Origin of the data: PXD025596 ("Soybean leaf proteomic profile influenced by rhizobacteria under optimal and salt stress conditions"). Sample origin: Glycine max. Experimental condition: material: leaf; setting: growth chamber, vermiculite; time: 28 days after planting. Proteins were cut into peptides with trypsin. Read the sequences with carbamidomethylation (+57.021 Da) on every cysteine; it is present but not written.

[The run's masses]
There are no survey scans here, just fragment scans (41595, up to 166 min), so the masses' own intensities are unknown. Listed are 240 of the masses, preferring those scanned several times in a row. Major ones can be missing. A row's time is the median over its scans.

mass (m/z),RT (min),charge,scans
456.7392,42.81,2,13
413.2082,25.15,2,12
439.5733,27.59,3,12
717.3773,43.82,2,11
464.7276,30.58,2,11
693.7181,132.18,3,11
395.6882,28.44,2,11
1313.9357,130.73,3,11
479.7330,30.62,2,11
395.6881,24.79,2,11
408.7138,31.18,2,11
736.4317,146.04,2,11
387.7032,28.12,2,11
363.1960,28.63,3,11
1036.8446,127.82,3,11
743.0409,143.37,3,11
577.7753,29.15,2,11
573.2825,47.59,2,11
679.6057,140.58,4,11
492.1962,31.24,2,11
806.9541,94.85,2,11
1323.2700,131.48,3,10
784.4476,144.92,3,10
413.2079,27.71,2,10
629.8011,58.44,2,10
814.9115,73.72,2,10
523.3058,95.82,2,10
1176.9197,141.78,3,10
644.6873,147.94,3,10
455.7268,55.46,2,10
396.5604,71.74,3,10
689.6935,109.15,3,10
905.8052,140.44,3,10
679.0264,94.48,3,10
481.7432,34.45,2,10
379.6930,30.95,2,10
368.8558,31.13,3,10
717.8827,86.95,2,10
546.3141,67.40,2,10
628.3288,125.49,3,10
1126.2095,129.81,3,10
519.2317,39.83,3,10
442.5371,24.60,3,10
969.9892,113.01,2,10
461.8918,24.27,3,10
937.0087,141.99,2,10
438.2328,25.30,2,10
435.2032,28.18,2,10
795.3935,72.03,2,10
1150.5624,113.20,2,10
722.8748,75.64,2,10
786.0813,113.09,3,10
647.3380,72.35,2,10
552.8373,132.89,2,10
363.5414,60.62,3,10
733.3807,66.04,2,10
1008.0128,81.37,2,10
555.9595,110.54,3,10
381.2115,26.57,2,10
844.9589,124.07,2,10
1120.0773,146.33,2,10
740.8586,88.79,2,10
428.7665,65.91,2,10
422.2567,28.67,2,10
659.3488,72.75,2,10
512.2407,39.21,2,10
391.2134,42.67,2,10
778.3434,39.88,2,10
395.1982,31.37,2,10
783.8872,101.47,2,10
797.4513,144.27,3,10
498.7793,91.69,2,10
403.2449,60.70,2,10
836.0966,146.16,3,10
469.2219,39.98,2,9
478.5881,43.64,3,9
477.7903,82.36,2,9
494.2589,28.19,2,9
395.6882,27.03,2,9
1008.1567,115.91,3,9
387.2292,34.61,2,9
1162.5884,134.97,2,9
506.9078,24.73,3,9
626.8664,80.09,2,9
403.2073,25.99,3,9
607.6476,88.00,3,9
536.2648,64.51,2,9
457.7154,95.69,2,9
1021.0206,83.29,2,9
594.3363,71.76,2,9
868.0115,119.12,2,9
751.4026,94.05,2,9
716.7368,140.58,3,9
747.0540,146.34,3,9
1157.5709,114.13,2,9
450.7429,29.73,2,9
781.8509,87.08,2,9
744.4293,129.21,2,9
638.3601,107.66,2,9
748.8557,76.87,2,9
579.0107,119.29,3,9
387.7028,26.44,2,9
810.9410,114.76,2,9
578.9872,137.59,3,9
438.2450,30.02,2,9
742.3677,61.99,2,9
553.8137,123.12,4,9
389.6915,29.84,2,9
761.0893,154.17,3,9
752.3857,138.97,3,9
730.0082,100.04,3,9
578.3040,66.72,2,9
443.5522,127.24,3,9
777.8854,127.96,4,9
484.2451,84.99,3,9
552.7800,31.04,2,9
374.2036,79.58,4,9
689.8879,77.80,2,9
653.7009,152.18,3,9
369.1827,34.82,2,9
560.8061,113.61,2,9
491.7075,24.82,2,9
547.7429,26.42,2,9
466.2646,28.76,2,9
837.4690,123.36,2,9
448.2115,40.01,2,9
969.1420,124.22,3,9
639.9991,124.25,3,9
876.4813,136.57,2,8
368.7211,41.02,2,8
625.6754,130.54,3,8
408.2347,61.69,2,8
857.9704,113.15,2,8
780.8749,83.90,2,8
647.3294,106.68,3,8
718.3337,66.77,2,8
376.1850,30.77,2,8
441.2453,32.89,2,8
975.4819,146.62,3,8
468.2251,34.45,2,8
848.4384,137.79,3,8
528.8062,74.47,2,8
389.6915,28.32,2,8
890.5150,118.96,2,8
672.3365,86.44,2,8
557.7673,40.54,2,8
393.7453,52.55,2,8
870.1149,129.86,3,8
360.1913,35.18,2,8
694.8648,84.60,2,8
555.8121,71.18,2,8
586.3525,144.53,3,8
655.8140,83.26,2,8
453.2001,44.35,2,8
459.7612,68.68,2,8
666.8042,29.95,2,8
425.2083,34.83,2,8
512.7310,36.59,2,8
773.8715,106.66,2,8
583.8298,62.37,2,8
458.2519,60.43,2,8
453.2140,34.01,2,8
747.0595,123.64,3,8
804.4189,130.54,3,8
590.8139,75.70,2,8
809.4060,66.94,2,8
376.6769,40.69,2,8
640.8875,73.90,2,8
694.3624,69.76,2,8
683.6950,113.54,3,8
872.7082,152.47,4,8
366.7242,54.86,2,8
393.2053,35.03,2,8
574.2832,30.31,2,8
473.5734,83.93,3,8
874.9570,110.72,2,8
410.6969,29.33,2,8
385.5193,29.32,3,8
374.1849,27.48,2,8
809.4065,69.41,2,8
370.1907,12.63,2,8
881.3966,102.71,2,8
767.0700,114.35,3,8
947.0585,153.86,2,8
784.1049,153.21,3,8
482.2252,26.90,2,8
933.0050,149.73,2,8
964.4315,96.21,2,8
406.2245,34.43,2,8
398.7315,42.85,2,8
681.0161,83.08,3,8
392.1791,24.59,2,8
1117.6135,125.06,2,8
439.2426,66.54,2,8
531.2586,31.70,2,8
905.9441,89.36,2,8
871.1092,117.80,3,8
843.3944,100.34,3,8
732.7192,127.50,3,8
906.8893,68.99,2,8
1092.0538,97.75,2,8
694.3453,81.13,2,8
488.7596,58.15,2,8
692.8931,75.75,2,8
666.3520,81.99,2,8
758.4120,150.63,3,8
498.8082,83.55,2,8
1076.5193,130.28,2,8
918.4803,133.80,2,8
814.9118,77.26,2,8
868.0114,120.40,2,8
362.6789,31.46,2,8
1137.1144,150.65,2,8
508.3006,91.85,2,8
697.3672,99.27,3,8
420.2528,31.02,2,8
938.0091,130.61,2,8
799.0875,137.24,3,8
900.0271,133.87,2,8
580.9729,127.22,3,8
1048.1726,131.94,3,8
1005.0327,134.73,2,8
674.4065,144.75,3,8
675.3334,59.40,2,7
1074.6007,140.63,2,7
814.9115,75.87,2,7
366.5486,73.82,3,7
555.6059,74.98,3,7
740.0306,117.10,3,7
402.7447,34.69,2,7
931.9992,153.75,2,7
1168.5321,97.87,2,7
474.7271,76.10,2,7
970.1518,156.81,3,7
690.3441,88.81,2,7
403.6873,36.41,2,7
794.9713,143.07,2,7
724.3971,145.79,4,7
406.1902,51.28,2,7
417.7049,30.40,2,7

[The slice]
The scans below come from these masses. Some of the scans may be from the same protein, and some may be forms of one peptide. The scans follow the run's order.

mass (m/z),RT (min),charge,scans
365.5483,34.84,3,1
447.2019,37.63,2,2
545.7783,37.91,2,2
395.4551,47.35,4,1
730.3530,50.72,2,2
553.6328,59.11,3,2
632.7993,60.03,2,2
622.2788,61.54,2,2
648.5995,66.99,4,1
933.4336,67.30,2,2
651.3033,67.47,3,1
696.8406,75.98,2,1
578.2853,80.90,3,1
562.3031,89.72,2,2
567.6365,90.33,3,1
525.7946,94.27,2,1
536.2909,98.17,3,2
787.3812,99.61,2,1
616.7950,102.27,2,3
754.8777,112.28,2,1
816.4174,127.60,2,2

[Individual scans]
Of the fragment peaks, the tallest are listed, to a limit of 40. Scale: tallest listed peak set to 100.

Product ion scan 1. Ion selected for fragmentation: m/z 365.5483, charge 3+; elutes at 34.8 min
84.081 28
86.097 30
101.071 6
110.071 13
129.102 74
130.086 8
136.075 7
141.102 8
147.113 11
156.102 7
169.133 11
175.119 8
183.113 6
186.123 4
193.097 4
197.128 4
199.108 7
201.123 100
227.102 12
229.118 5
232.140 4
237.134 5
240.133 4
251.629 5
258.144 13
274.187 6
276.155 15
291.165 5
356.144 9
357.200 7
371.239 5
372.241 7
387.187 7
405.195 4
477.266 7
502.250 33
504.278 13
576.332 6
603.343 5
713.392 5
Leading candidate: GKPVHVSVGSK (prob. 90%)
Ion assignments: 147.113 y1+ | 291.165 y3+ | 477.266 y5+ | 576.332 y6+ | 713.392 y7+ | 357.200 y7++ | 186.123 b2+ | 129.102 y1-H2O+ | 130.086 y1-NH3+ | 183.113 b4-NH3++ | 84.081 immonium K-NH3 | 110.071 immonium H

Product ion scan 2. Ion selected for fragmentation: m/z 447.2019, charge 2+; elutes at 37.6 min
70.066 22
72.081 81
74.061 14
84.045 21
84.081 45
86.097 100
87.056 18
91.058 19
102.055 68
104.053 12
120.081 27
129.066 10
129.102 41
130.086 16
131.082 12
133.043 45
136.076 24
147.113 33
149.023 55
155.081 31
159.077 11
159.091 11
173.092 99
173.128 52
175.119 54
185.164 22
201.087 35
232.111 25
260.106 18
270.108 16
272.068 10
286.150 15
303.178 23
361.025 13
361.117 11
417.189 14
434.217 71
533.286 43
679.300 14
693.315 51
Leading candidate: AECVMQR (prob. 99%)
Ion assignments: 175.119 y1+ | 303.178 y2+ | 434.217 y3+ | 533.286 y4+ | 693.315 y5+ | 201.087 b2+ | 361.117 b3+ | 286.150 y2-NH3+ | 417.189 y3-NH3+ | 173.092 a2+ | 72.081 immonium V | 84.045 immonium E-H2O | 102.055 immonium E | 104.053 immonium M | 133.043 immonium C(cam)

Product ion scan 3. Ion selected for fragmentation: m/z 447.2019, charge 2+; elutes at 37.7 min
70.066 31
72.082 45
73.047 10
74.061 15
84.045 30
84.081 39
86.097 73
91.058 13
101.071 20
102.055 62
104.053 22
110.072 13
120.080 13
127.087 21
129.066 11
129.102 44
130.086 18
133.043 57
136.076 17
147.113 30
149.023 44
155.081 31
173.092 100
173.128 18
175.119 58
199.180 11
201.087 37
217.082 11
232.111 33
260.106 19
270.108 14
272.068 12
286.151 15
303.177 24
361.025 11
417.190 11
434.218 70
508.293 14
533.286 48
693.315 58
Same precursor as scan 2 and at about the same time. Shared peaks include that scan's b2+, y1+, y2+, y3+, y4+ and y5+.
Leading candidate: AECVMQR (prob. 99%)
Ion assignments: 175.119 y1+ | 303.177 y2+ | 434.218 y3+ | 533.286 y4+ | 693.315 y5+ | 201.087 b2+ | 286.151 y2-NH3+ | 417.190 y3-NH3+ | 173.092 a2+ | 72.082 immonium V | 84.045 immonium E-H2O | 101.071 immonium Q | 102.055 immonium E | 104.053 immonium M | 133.043 immonium C(cam)

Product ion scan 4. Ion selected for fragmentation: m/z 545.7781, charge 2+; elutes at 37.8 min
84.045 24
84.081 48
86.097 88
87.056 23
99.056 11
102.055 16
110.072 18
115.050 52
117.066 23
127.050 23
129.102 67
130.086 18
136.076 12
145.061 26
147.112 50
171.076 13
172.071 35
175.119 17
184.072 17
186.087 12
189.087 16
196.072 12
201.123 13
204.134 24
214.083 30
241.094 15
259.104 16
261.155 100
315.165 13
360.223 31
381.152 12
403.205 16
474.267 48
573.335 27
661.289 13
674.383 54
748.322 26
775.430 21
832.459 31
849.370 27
Leading candidate: GGGSGTTVNVGGK (prob. 99%)
Ion assignments: 147.112 y1+ | 204.134 y2+ | 261.155 y3+ | 360.223 y4+ | 474.267 y5+ | 573.335 y6+ | 674.383 y7+ | 775.430 y8+ | 832.459 y9+ | 115.050 b2+ | 172.071 b3+ | 259.104 b4+ | 129.102 y1-H2O+ | 130.086 y1-NH3+ | 241.094 b4-H2O+ | 87.056 a2+ | 117.066 GS-CO internal | 127.050 GS-H2O internal | 145.061 GS internal | 201.123 TV internal | 315.165 TVN internal | 84.081 immonium K-NH3

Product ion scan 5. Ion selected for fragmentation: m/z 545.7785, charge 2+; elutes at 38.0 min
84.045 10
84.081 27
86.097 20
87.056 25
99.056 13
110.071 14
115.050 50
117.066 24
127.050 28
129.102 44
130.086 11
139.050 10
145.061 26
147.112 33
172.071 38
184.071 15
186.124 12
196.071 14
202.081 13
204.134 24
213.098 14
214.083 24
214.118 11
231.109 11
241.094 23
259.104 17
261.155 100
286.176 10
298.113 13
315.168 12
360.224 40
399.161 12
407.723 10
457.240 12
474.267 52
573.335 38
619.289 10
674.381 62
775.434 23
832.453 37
Same precursor as scan 4 and at about the same time. Recurring here: scan 4's y2+, y3+, y4+, y5+, y6+, y7+, y8+ and y9+.
Leading candidate: GGGSGTTVNVGGK (prob. 99%)
Ion assignments: 147.112 y1+ | 204.134 y2+ | 261.155 y3+ | 360.224 y4+ | 474.267 y5+ | 573.335 y6+ | 674.381 y7+ | 775.434 y8+ | 832.453 y9+ | 115.050 b2+ | 172.071 b3+ | 259.104 b4+ | 129.102 y1-H2O+ | 130.086 y1-NH3+ | 186.124 y2-H2O+ | 457.240 y5-NH3+ | 407.723 y9-H2O++ | 241.094 b4-H2O+ | 298.113 b5-H2O+ | 399.161 b6-H2O+ | 87.056 a2+ | 231.109 a4+ | 117.066 GS-CO internal | 127.050 GS-H2O internal | 145.061 GS internal | 184.071 GGS-H2O internal | 202.081 GGS internal | 214.118 VN internal | 315.168 TVN internal | 84.081 immonium K-NH3

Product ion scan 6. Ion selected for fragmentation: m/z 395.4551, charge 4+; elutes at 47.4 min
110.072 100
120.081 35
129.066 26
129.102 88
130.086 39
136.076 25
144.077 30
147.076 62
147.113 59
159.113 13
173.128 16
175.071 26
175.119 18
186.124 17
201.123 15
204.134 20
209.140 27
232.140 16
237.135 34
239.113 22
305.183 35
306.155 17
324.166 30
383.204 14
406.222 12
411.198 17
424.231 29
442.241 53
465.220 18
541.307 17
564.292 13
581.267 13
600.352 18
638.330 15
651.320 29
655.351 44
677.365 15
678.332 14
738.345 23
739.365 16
Leading candidate: SSSVHVGGGGVNVHTGK (prob. 99%)
Ion assignments: 147.113 y1+ | 204.134 y2+ | 305.183 y3+ | 442.241 y4+ | 541.307 y5+ | 655.351 y6+ | 406.222 y8++ | 175.071 b2+ | 129.102 y1-H2O+ | 130.086 y1-NH3+ | 186.124 y2-H2O+ | 424.231 y4-H2O+ | 638.330 y6-NH3+ | 147.076 a2+ | 209.140 VH-CO internal | 237.135 VH internal | 239.113 HT internal | 306.155 SVH-H2O internal | 324.166 SVH internal | 411.198 SSVH internal | 110.072 immonium H

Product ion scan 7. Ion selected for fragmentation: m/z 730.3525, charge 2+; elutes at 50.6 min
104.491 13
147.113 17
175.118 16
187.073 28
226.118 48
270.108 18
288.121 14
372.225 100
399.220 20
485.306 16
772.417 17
Leading candidate: DATTNNAATDLPQK (prob. 90%)
Ion assignments: 147.113 y1+ | 372.225 y3+ | 485.306 y4+ | 772.417 y7+ | 187.073 b2+ | 288.121 b3+ | 270.108 b3-H2O+ | 226.118 PQ internal

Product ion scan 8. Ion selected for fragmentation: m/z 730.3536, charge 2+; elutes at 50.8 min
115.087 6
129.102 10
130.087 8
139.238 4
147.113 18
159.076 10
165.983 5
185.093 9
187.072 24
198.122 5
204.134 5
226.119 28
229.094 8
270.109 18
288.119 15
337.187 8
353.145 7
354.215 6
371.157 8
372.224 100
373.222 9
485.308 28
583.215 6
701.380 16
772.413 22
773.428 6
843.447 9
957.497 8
The same precursor as scan 7 and at about the same time. Recurring here: that scan's b2+, b3+, y1+, y3+, y4+ and y7+.
Leading candidate: DATTNNAATDLPQK (prob. 99%)
Ion assignments: 147.113 y1+ | 372.224 y3+ | 485.308 y4+ | 701.380 y6+ | 772.413 y7+ | 843.447 y8+ | 957.497 y9+ | 187.072 b2+ | 288.119 b3+ | 129.102 y1-H2O+ | 130.087 y1-NH3+ | 354.215 y3-H2O+ | 270.109 b3-H2O+ | 371.157 b4-H2O+ | 159.076 a2+ | 198.122 PQ-CO internal | 226.119 PQ internal | 229.094 NN internal

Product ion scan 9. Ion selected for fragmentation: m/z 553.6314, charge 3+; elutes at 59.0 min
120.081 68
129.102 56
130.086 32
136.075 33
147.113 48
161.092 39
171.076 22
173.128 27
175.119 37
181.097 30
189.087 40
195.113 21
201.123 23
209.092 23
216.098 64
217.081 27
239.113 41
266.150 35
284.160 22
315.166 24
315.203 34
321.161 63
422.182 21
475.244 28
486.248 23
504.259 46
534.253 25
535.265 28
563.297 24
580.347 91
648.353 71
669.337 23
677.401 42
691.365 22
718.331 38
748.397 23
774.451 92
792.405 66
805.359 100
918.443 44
Leading candidate: HTPPAHMIPPPPAPAK (prob. 99%)
Ion assignments: 147.113 y1+ | 315.203 y3+ | 580.347 y6+ | 677.401 y7+ | 774.451 y8+ | 239.113 b2+ | 504.259 b5+ | 321.161 b6++ | 129.102 y1-H2O+ | 130.086 y1-NH3+ | 201.123 y2-NH3+ | 486.248 b5-H2O+ | 266.150 PPA internal

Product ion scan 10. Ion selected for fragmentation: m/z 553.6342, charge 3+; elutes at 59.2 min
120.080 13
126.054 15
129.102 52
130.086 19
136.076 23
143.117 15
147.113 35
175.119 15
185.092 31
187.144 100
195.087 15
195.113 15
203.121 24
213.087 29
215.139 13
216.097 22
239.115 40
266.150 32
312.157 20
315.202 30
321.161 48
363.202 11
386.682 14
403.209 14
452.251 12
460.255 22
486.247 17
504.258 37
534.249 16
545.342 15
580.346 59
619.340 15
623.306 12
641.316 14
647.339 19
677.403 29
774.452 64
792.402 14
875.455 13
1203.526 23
The same precursor as scan 9 and at about the same time. Recurring here: that scan's b2+, b5+, b6++, y1+, y3+, y6+, y7+ and y8+.
Leading candidate: HTPPAHMIPPPPAPAK (prob. 99%)
Ion assignments: 147.113 y1+ | 315.202 y3+ | 580.346 y6+ | 677.403 y7+ | 774.452 y8+ | 239.115 b2+ | 504.258 b5+ | 641.316 b6+ | 321.161 b6++ | 386.682 b7++ | 129.102 y1-H2O+ | 130.086 y1-NH3+ | 486.247 b5-H2O+ | 623.306 b6-H2O+ | 312.157 b6-H2O++ | 195.113 PP internal | 266.150 PPA internal | 363.202 PPPA internal | 403.209 PPAH internal | 460.255 PPPPA internal | 534.249 PPAHM internal | 647.339 PPAHMI internal

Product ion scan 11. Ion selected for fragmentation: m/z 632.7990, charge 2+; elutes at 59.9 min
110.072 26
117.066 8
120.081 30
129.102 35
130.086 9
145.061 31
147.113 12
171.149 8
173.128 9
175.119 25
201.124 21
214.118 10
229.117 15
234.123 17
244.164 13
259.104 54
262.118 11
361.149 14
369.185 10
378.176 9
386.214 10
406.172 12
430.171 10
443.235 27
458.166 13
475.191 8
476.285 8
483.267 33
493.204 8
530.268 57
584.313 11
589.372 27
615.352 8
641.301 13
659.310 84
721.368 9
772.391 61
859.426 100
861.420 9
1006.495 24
Leading candidate: SGNFSIESGPNR (prob. 99%)
Ion assignments: 175.119 y1+ | 386.214 y3+ | 443.235 y4+ | 530.268 y5+ | 659.310 y6+ | 772.391 y7+ | 859.426 y8+ | 1006.495 y9+ | 145.061 b2+ | 259.104 b3+ | 406.172 b4+ | 493.204 b5+ | 369.185 y3-NH3+ | 641.301 y6-H2O+ | 475.191 b5-H2O+ | 117.066 a2+ | 378.176 a4+ | 173.128 SI-CO internal | 201.124 SI internal | 234.123 NF-CO internal | 262.118 NF internal | 120.081 immonium F

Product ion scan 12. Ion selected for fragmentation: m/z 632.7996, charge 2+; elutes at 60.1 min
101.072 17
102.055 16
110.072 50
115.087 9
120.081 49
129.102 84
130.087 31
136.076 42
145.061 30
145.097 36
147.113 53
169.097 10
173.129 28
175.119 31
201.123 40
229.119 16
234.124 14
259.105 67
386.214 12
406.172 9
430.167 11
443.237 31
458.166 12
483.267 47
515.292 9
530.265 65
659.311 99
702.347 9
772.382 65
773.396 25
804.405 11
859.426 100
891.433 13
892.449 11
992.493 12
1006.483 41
The same precursor as scan 11 and at about the same time. Recurring here: that scan's b4+, y1+, y3+, y4+, y5+, y6+, y8+ and y9+.
Leading candidate: SGNFSIESGPNR (prob. 99%)
Ion assignments: 175.119 y1+ | 386.214 y3+ | 443.237 y4+ | 530.265 y5+ | 659.311 y6+ | 859.426 y8+ | 1006.483 y9+ | 145.061 b2+ | 259.105 b3+ | 406.172 b4+ | 173.129 SI-CO internal | 201.123 SI internal | 102.055 immonium E | 120.081 immonium F

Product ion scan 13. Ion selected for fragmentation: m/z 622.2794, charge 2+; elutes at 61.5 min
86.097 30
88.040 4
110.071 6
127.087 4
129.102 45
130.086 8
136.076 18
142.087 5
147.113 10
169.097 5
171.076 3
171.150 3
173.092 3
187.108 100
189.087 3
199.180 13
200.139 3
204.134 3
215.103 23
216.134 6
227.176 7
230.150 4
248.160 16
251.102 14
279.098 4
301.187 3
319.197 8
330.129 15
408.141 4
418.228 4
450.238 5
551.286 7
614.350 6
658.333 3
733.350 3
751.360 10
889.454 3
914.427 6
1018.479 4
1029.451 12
Leading candidate: DVDYEATMATK (prob. 99%)
Ion assignments: 147.113 y1+ | 248.160 y2+ | 319.197 y3+ | 450.238 y4+ | 551.286 y5+ | 751.360 y7+ | 914.427 y8+ | 1029.451 y9+ | 215.103 b2+ | 330.129 b3+ | 129.102 y1-H2O+ | 130.086 y1-NH3+ | 230.150 y2-H2O+ | 301.187 y3-H2O+ | 733.350 y7-H2O+ | 88.040 a1+ | 187.108 a2+ | 173.092 AT internal | 251.102 DY-CO internal | 279.098 DY internal | 408.141 DYE internal | 136.076 immonium Y

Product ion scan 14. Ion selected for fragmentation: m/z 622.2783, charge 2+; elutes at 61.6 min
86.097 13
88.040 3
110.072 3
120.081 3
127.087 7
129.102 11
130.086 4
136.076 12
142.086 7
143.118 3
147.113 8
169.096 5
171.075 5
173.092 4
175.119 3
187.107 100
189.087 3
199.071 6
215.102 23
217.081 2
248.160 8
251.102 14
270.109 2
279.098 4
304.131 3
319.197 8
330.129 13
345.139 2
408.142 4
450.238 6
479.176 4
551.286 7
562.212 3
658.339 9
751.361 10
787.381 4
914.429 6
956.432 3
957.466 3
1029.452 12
Same precursor as scan 13 and at about the same time. Recurring here: scan 13's y1+, y2+, y3+, y4+, y5+, y7+, y8+ and y9+.
Leading candidate: DVDYEATMATK (prob. 99%)
Ion assignments: 147.113 y1+ | 248.160 y2+ | 319.197 y3+ | 450.238 y4+ | 551.286 y5+ | 751.361 y7+ | 914.429 y8+ | 1029.452 y9+ | 215.102 b2+ | 330.129 b3+ | 129.102 y1-H2O+ | 130.086 y1-NH3+ | 88.040 a1+ | 187.107 a2+ | 173.092 AT internal | 251.102 DY-CO internal | 279.098 DY internal | 304.131 ATM internal | 408.142 DYE internal | 479.176 DYEA internal | 136.076 immonium Y

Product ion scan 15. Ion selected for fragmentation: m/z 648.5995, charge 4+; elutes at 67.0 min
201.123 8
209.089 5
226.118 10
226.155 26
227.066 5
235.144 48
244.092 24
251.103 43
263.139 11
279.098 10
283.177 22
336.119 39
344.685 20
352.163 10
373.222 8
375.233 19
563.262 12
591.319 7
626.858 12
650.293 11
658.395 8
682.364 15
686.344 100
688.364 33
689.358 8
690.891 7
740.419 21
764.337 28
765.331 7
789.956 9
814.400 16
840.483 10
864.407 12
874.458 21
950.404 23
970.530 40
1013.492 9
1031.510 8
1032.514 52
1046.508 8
Leading candidate: DQENKPSITVVQGPKPGKPTDLSR (prob. 90%)
Ion assignments: 375.233 y3+ | 591.319 y5+ | 688.364 y6+ | 344.685 y6++ | 970.530 y9+ | 626.858 y12++ | 690.891 y13++ | 740.419 y14++ | 789.956 y15++ | 840.483 y16++ | 244.092 b2+ | 1013.492 b9+ | 682.364 y13-NH3++ | 227.066 b2-NH3+ | 283.177 GPK internal
Likely interfering peptide: YKESELNMGENSCIDR, 3+, precursor 648.95. Ions: 563.262 y4+ | 650.293 y5+ | 764.337 y6+ | 864.407 b7+ | 950.404 y8+

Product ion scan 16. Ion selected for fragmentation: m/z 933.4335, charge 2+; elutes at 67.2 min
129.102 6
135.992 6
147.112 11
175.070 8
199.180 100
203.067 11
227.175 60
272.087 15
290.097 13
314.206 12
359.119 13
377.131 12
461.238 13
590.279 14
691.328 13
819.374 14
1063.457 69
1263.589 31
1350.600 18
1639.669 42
Leading candidate: LLSSDSSIEDQTENAEK (prob. 99%)
Ion assignments: 147.112 y1+ | 461.238 y4+ | 590.279 y5+ | 691.328 y6+ | 819.374 y7+ | 1063.457 y9+ | 1263.589 y11+ | 1350.600 y12+ | 1639.669 y15+ | 227.175 b2+ | 314.206 b3+ | 129.102 y1-H2O+ | 199.180 a2+ | 175.070 SS internal | 203.067 SD internal | 272.087 SSD-H2O internal | 290.097 SSD internal | 377.131 SSDS internal

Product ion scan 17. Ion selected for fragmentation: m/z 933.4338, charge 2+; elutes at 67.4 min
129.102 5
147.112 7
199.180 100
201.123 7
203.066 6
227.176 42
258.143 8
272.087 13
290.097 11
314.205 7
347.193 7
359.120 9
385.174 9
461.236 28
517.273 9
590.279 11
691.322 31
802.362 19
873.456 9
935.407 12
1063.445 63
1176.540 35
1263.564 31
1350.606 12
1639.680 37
Same precursor as scan 16 and at about the same time. Recurring here: scan 16's y1+, y4+, y5+, y6+, y9+, y11+, y12+ and y15+.
Leading candidate: LLSSDSSIEDQTENAEK (prob. 99%)
Ion assignments: 147.112 y1+ | 347.193 y3+ | 461.236 y4+ | 590.279 y5+ | 691.322 y6+ | 1063.445 y9+ | 1176.540 y10+ | 1263.564 y11+ | 1350.606 y12+ | 1639.680 y15+ | 227.176 b2+ | 314.205 b3+ | 129.102 y1-H2O+ | 258.143 y2-H2O+ | 802.362 y7-NH3+ | 199.180 a2+ | 201.123 LS internal | 203.066 SD internal | 272.087 SSD-H2O internal | 290.097 SSD internal

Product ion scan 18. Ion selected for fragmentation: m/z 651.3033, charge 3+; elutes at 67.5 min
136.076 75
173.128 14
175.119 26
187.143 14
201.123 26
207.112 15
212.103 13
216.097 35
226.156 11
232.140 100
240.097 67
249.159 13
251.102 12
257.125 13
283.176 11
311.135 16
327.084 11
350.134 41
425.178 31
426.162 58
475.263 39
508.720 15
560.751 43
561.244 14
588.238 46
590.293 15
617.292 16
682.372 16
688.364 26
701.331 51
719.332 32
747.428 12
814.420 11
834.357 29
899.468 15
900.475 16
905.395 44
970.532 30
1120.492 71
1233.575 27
Leading candidate: QQADYIISQADEDKDGR (prob. 99%)
Ion assignments: 175.119 y1+ | 232.140 y2+ | 475.263 y4+ | 590.293 y5+ | 834.357 y7+ | 905.395 y8+ | 1120.492 y10+ | 560.751 y10++ | 617.292 y11++ | 257.125 b2+ | 719.332 b6+ | 1233.575 b11+ | 508.720 y9-NH3++ | 240.097 b2-NH3+ | 311.135 b3-NH3+ | 425.178 b4-H2O+ | 426.162 b4-NH3+ | 588.238 b5-H2O+ | 701.331 b6-H2O+ | 814.420 b7-H2O+ | 173.128 IS-CO internal | 201.123 IS internal | 216.097 SQ internal | 350.134 ADY internal | 136.076 immonium Y

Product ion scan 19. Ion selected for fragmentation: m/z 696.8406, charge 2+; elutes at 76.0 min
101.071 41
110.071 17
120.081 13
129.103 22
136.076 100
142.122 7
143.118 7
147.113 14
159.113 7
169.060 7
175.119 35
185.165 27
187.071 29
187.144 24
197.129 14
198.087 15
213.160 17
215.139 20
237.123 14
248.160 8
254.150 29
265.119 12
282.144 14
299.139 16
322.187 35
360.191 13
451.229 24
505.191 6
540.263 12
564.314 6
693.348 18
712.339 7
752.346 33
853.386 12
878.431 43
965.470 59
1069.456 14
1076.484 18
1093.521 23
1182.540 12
Leading candidate: EGIQSGQEIEFR (prob. 99%)
Ion assignments: 175.119 y1+ | 322.187 y2+ | 451.229 y3+ | 564.314 y4+ | 693.348 y5+ | 878.431 y7+ | 965.470 y8+ | 1093.521 y9+ | 187.071 b2+ | 169.060 b2-H2O+ | 282.144 b3-H2O+ | 101.071 immonium Q | 120.081 immonium F

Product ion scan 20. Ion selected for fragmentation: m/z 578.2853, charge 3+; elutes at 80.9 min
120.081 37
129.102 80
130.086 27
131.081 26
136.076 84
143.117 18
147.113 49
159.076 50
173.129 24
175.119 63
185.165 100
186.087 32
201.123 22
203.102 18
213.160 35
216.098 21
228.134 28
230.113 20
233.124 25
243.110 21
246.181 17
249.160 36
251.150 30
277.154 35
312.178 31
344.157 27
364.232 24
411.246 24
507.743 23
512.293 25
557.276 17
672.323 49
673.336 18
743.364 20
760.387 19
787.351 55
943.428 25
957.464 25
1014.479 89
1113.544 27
Leading candidate: TGGQYLVGGLDCTVHR (prob. 99%)
Ion assignments: 175.119 y1+ | 312.178 y2+ | 411.246 y3+ | 512.293 y4+ | 672.323 y5+ | 787.351 y6+ | 957.464 y8+ | 1014.479 y9+ | 507.743 y9++ | 1113.544 y10+ | 557.276 y10++ | 159.076 b2+ | 216.098 b3+ | 344.157 b4+ | 131.081 a2+ | 173.129 TV-CO internal | 185.165 LV-CO internal | 186.087 GQ internal | 201.123 TV internal | 213.160 LV internal | 228.134 GGL internal | 243.110 GGQ internal | 249.160 YL-CO internal | 277.154 YL internal | 136.076 immonium Y

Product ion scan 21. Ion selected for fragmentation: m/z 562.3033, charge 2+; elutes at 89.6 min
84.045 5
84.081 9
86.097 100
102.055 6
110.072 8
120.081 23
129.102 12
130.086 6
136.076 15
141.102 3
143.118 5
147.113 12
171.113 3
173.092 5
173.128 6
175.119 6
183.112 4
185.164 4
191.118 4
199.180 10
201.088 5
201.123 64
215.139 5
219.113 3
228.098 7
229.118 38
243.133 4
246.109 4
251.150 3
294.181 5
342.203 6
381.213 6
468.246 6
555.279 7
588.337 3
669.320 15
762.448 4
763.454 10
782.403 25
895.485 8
Leading candidate: DLILNSSSFK (prob. 99%)
Ion assignments: 147.113 y1+ | 294.181 y2+ | 381.213 y3+ | 468.246 y4+ | 555.279 y5+ | 669.320 y6+ | 782.403 y7+ | 895.485 y8+ | 229.118 b2+ | 342.203 b3+ | 129.102 y1-H2O+ | 130.086 y1-NH3+ | 201.123 a2+ | 84.081 immonium K-NH3 | 86.097 immonium L/I | 120.081 immonium F

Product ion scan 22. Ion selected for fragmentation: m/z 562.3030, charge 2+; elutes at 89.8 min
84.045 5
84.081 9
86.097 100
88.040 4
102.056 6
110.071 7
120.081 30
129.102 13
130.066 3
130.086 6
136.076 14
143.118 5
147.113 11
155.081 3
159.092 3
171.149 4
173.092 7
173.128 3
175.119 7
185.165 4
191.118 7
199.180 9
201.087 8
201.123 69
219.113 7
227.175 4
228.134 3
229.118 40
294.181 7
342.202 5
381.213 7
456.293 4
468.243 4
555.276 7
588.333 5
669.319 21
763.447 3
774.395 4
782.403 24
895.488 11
The same precursor as scan 21 and at about the same time. Shared peaks include that scan's y1+, y2+, y3+, y4+, y5+, y6+, y7+ and y8+.
Leading candidate: DLILNSSSFK (prob. 99%)
Ion assignments: 147.113 y1+ | 294.181 y2+ | 381.213 y3+ | 468.243 y4+ | 555.276 y5+ | 669.319 y6+ | 782.403 y7+ | 895.488 y8+ | 229.118 b2+ | 342.202 b3+ | 129.102 y1-H2O+ | 130.086 y1-NH3+ | 88.040 a1+ | 201.123 a2+ | 199.180 LI-CO internal | 227.175 LI internal | 228.134 LN internal | 84.081 immonium K-NH3 | 86.097 immonium L/I | 120.081 immonium F

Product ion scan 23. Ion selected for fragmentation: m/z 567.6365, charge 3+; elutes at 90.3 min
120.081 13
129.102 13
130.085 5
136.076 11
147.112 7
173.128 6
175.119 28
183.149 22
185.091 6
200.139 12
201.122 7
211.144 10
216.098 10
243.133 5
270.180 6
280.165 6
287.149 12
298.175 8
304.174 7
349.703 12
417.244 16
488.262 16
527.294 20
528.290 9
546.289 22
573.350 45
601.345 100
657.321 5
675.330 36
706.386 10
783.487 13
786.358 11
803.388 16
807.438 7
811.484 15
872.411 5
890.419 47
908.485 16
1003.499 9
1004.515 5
Leading candidate: FRPSIPLSQEELER (prob. 99%)
Ion assignments: 175.119 y1+ | 417.244 y3+ | 546.289 y4+ | 675.330 y5+ | 803.388 y6+ | 890.419 y7+ | 1003.499 y8+ | 304.174 b2+ | 488.262 b4+ | 601.345 b5+ | 349.703 b6++ | 811.484 b7+ | 657.321 y5-H2O+ | 786.358 y6-NH3+ | 872.411 y7-H2O+ | 287.149 b2-NH3+ | 573.350 a5+ | 783.487 a7+ | 173.128 SI-CO internal | 183.149 IP-CO internal | 185.091 PS internal | 201.122 SI internal | 211.144 IP internal | 216.098 SQ internal | 243.133 EL internal | 280.165 PSI-H2O internal | 298.175 PSI internal | 120.081 immonium F

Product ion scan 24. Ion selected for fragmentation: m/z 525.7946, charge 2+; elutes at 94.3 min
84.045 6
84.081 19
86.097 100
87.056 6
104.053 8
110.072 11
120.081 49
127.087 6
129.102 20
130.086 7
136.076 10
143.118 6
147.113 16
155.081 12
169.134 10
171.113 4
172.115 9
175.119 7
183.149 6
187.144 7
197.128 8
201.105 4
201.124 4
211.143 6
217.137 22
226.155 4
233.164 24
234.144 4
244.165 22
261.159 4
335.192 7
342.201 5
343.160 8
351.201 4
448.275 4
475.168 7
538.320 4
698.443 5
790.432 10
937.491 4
Leading candidate: LFNDLLTSK (prob. 99%)
Ion assignments: 147.113 y1+ | 234.144 y2+ | 335.192 y3+ | 448.275 y4+ | 790.432 y7+ | 937.491 y8+ | 261.159 b2+ | 129.102 y1-H2O+ | 130.086 y1-NH3+ | 233.164 a2+ | 342.201 DLL internal | 343.160 NDL internal | 84.081 immonium K-NH3 | 86.097 immonium L/I | 87.056 immonium N | 120.081 immonium F

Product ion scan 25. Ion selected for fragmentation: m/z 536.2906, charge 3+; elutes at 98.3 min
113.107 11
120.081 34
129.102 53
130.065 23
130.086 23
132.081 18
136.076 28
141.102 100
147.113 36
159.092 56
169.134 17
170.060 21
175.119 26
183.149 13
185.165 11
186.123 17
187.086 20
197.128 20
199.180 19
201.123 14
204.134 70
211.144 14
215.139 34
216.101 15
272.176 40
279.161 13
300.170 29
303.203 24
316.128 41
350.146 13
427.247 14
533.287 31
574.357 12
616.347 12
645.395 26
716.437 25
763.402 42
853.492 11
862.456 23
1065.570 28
Leading candidate: IWELPDHAATGLVGK (prob. 98%)
Ion assignments: 147.113 y1+ | 204.134 y2+ | 303.203 y3+ | 574.357 y6+ | 645.395 y7+ | 716.437 y8+ | 853.492 y9+ | 427.247 y9++ | 1065.570 y11+ | 533.287 y11++ | 300.170 b2+ | 129.102 y1-H2O+ | 130.086 y1-NH3+ | 186.123 y2-H2O+ | 272.176 a2+ | 350.146 PDH internal | 159.092 immonium W

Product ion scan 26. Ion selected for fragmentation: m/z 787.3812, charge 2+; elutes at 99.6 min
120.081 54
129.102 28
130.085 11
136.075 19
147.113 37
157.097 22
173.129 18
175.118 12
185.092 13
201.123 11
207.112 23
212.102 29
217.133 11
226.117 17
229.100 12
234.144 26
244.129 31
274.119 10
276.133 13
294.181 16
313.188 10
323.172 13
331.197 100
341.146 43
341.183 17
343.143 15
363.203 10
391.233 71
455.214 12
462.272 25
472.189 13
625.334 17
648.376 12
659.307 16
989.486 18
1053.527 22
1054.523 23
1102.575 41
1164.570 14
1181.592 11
Leading candidate: MPNEPDLEFGIPSK (prob. 99%)
Ion assignments: 147.113 y1+ | 234.144 y2+ | 331.197 y3+ | 648.376 y6+ | 1102.575 y10+ | 229.100 b2+ | 343.143 b3+ | 472.189 b4+ | 129.102 y1-H2O+ | 130.085 y1-NH3+ | 313.188 y3-H2O+ | 341.146 PNE internal | 455.214 EPDL internal | 659.307 PDLEFG internal | 120.081 immonium F
Likely interfering peptide: VGSFQGEEIYAPFK, 2+, precursor 786.39. Ions: 157.097 b2+ | 244.129 b3+ | 294.181 y2+ | 391.233 y3+ | 462.272 y4+ | 625.334 y5+ | 1053.527 y9+

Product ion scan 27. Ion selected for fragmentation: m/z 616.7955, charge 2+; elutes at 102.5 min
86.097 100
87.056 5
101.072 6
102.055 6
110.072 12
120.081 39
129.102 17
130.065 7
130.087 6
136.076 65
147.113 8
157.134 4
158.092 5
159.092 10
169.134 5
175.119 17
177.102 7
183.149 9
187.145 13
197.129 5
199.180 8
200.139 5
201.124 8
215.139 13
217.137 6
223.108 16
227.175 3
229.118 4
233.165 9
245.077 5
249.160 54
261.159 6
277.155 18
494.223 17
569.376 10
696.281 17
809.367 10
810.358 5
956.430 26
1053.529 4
Leading candidate: YIFLSDGMMR (prob. 99%)
Ion assignments: 175.119 y1+ | 494.223 y4+ | 696.281 y6+ | 809.367 y7+ | 956.430 y8+ | 277.155 b2+ | 158.092 y1-NH3+ | 249.160 a2+ | 201.124 LS internal | 233.165 IF-CO internal | 261.159 IF internal | 86.097 immonium L/I | 120.081 immonium F | 136.076 immonium Y

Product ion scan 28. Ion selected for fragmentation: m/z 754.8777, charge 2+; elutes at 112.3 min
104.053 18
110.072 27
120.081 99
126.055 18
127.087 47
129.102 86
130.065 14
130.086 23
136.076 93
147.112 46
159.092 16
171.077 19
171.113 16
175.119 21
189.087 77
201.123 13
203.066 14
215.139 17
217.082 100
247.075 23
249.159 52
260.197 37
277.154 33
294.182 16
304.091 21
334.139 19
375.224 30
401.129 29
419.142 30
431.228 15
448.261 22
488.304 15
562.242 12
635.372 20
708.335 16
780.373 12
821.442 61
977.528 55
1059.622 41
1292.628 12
Leading candidate: SESDLGVGEFLDLK (prob. 99%)
Ion assignments: 147.112 y1+ | 260.197 y2+ | 375.224 y3+ | 488.304 y4+ | 635.372 y5+ | 821.442 y7+ | 977.528 y9+ | 217.082 b2+ | 419.142 b4+ | 129.102 y1-H2O+ | 130.086 y1-NH3+ | 401.129 b4-H2O+ | 189.087 a2+ | 171.113 LG internal | 203.066 SD internal | 334.139 GEF internal | 120.081 immonium F

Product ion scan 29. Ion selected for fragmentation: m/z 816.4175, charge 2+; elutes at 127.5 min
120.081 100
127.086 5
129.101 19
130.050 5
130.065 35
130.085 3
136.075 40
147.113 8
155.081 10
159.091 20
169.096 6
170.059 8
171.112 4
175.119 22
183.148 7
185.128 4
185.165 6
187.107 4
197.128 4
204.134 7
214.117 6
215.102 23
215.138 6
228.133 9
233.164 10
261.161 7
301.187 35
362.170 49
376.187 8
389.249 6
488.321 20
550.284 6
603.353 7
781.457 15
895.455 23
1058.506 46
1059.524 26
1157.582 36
Leading candidate: VDFIVYYEDVLTR (prob. 99%)
Ion assignments: 175.119 y1+ | 389.249 y3+ | 488.321 y4+ | 603.353 y5+ | 895.455 y7+ | 1058.506 y8+ | 1157.582 y9+ | 215.102 b2+ | 362.170 b3+ | 187.107 a2+ | 197.128 LT-H2O internal | 215.138 LT internal | 233.164 FI-CO internal | 261.161 FI internal | 376.187 DFI internal | 120.081 immonium F | 136.075 immonium Y

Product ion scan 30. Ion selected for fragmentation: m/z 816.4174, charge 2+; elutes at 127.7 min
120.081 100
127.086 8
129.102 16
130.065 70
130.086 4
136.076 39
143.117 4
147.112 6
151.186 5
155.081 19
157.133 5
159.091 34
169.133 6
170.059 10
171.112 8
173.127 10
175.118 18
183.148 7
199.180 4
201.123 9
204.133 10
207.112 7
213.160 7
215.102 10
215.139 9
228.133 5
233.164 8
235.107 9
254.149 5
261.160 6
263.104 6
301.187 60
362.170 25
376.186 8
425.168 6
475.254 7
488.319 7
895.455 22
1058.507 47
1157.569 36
Same precursor as scan 29 and at about the same time. The peaks in common include scan 29's b2+, b3+, y1+, y4+, y7+, y8+ and y9+.
Leading candidate: VDFIVYYEDVLTR (prob. 99%)
Ion assignments: 175.118 y1+ | 488.319 y4+ | 895.455 y7+ | 1058.507 y8+ | 1157.569 y9+ | 215.102 b2+ | 362.170 b3+ | 475.254 b4+ | 213.160 IV internal | 215.139 LT internal | 233.164 FI-CO internal | 235.107 DF-CO internal | 261.160 FI internal | 263.104 DF internal | 376.186 DFI internal | 120.081 immonium F | 136.076 immonium Y

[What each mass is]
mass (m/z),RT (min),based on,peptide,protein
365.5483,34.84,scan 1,GKPVHVSVGSK,BURP domain-containing protein (I1JUR2)
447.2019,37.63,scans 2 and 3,AECVMQR,4-alpha-glucanotransferase (I1N8M8)
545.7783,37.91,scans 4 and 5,GGGSGTTVNVGGK,BURP domain-containing protein (I1JUR2)
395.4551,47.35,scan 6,SSSVHVGGGGVNVHTGK,BURP domain-containing protein (I1JUR2)
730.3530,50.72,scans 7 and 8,DATTNNAATDLPQK,Clathrin light chain (I1M0C6)
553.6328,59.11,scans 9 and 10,HTPPAHMIPPPPAPAK,Clathrin light chain (I1M0C6)
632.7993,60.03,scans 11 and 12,SGNFSIESGPNR,4-alpha-glucanotransferase (I1N8M8)
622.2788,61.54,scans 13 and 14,DVDYEATMATK,4-alpha-glucanotransferase (I1N8M8)
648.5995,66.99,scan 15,DQENKPSITVVQGPKPGKPTDLSR,Clathrin light chain (I1M0C6)
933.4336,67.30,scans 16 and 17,LLSSDSSIEDQTENAEK,glutaminase (C6TDU5)
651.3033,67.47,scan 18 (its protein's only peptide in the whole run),QQADYIISQADEDKDGR,EF-hand domain-containing protein (I1NF42) (rests on one peptide)
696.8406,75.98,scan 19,EGIQSGQEIEFR,4-alpha-glucanotransferase (I1N8M8)
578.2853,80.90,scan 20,TGGQYLVGGLDCTVHR,glutaminase (C6TDU5)
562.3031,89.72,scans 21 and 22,DLILNSSSFK,4-alpha-glucanotransferase (I1N8M8)
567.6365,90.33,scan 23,FRPSIPLSQEELER,4-alpha-glucanotransferase (I1N8M8)
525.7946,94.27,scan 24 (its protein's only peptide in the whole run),LFNDLLTSK,Kinesin motor domain-containing protein (K7L9D8) (rests on one peptide)
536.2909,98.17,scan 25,IWELPDHAATGLVGK,4-alpha-glucanotransferase (I1N8M8)
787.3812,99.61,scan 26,MPNEPDLEFGIPSK,4-alpha-glucanotransferase (I1N8M8)
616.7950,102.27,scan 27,YIFLSDGMMR,4-alpha-glucanotransferase (I1N8M8)
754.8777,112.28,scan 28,SESDLGVGEFLDLK,4-alpha-glucanotransferase (I1N8M8)
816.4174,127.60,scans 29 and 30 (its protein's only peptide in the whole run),VDFIVYYEDVLTR,Transferring glycosyl group transferase (I1KBV8) (rests on one peptide)

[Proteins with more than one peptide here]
- Scans 1, 4, 5 and 6: 3 peptides of BURP domain-containing protein (LOC100799031, I1JUR2). These scans cover residues 55-84 and 97-107 of its 341 residues.
- Scans 2, 3, 11, 12, 13, 14, 19, 21, 22, 23, 25, 26, 27 and 28: 10 peptides of 4-alpha-glucanotransferase (LOC100793021, I1N8M8). These scans cover residues 103-114, 207-213, 228-239, 252-261, 279-292, 367-377, 390-399, 568-596 and 781-794 of its 965 residues.
- Scans 7, 8, 9, 10 and 15: 3 peptides of Clathrin light chain (LOC100788673, I1M0C6). These scans cover residues 204-227, 237-252 and 278-291 of its 303 residues.
- Scans 16, 17 and 20: 2 peptides of glutaminase (LOC100776337, C6TDU5). These scans cover residues 94-109 and 168-184 of its 254 residues.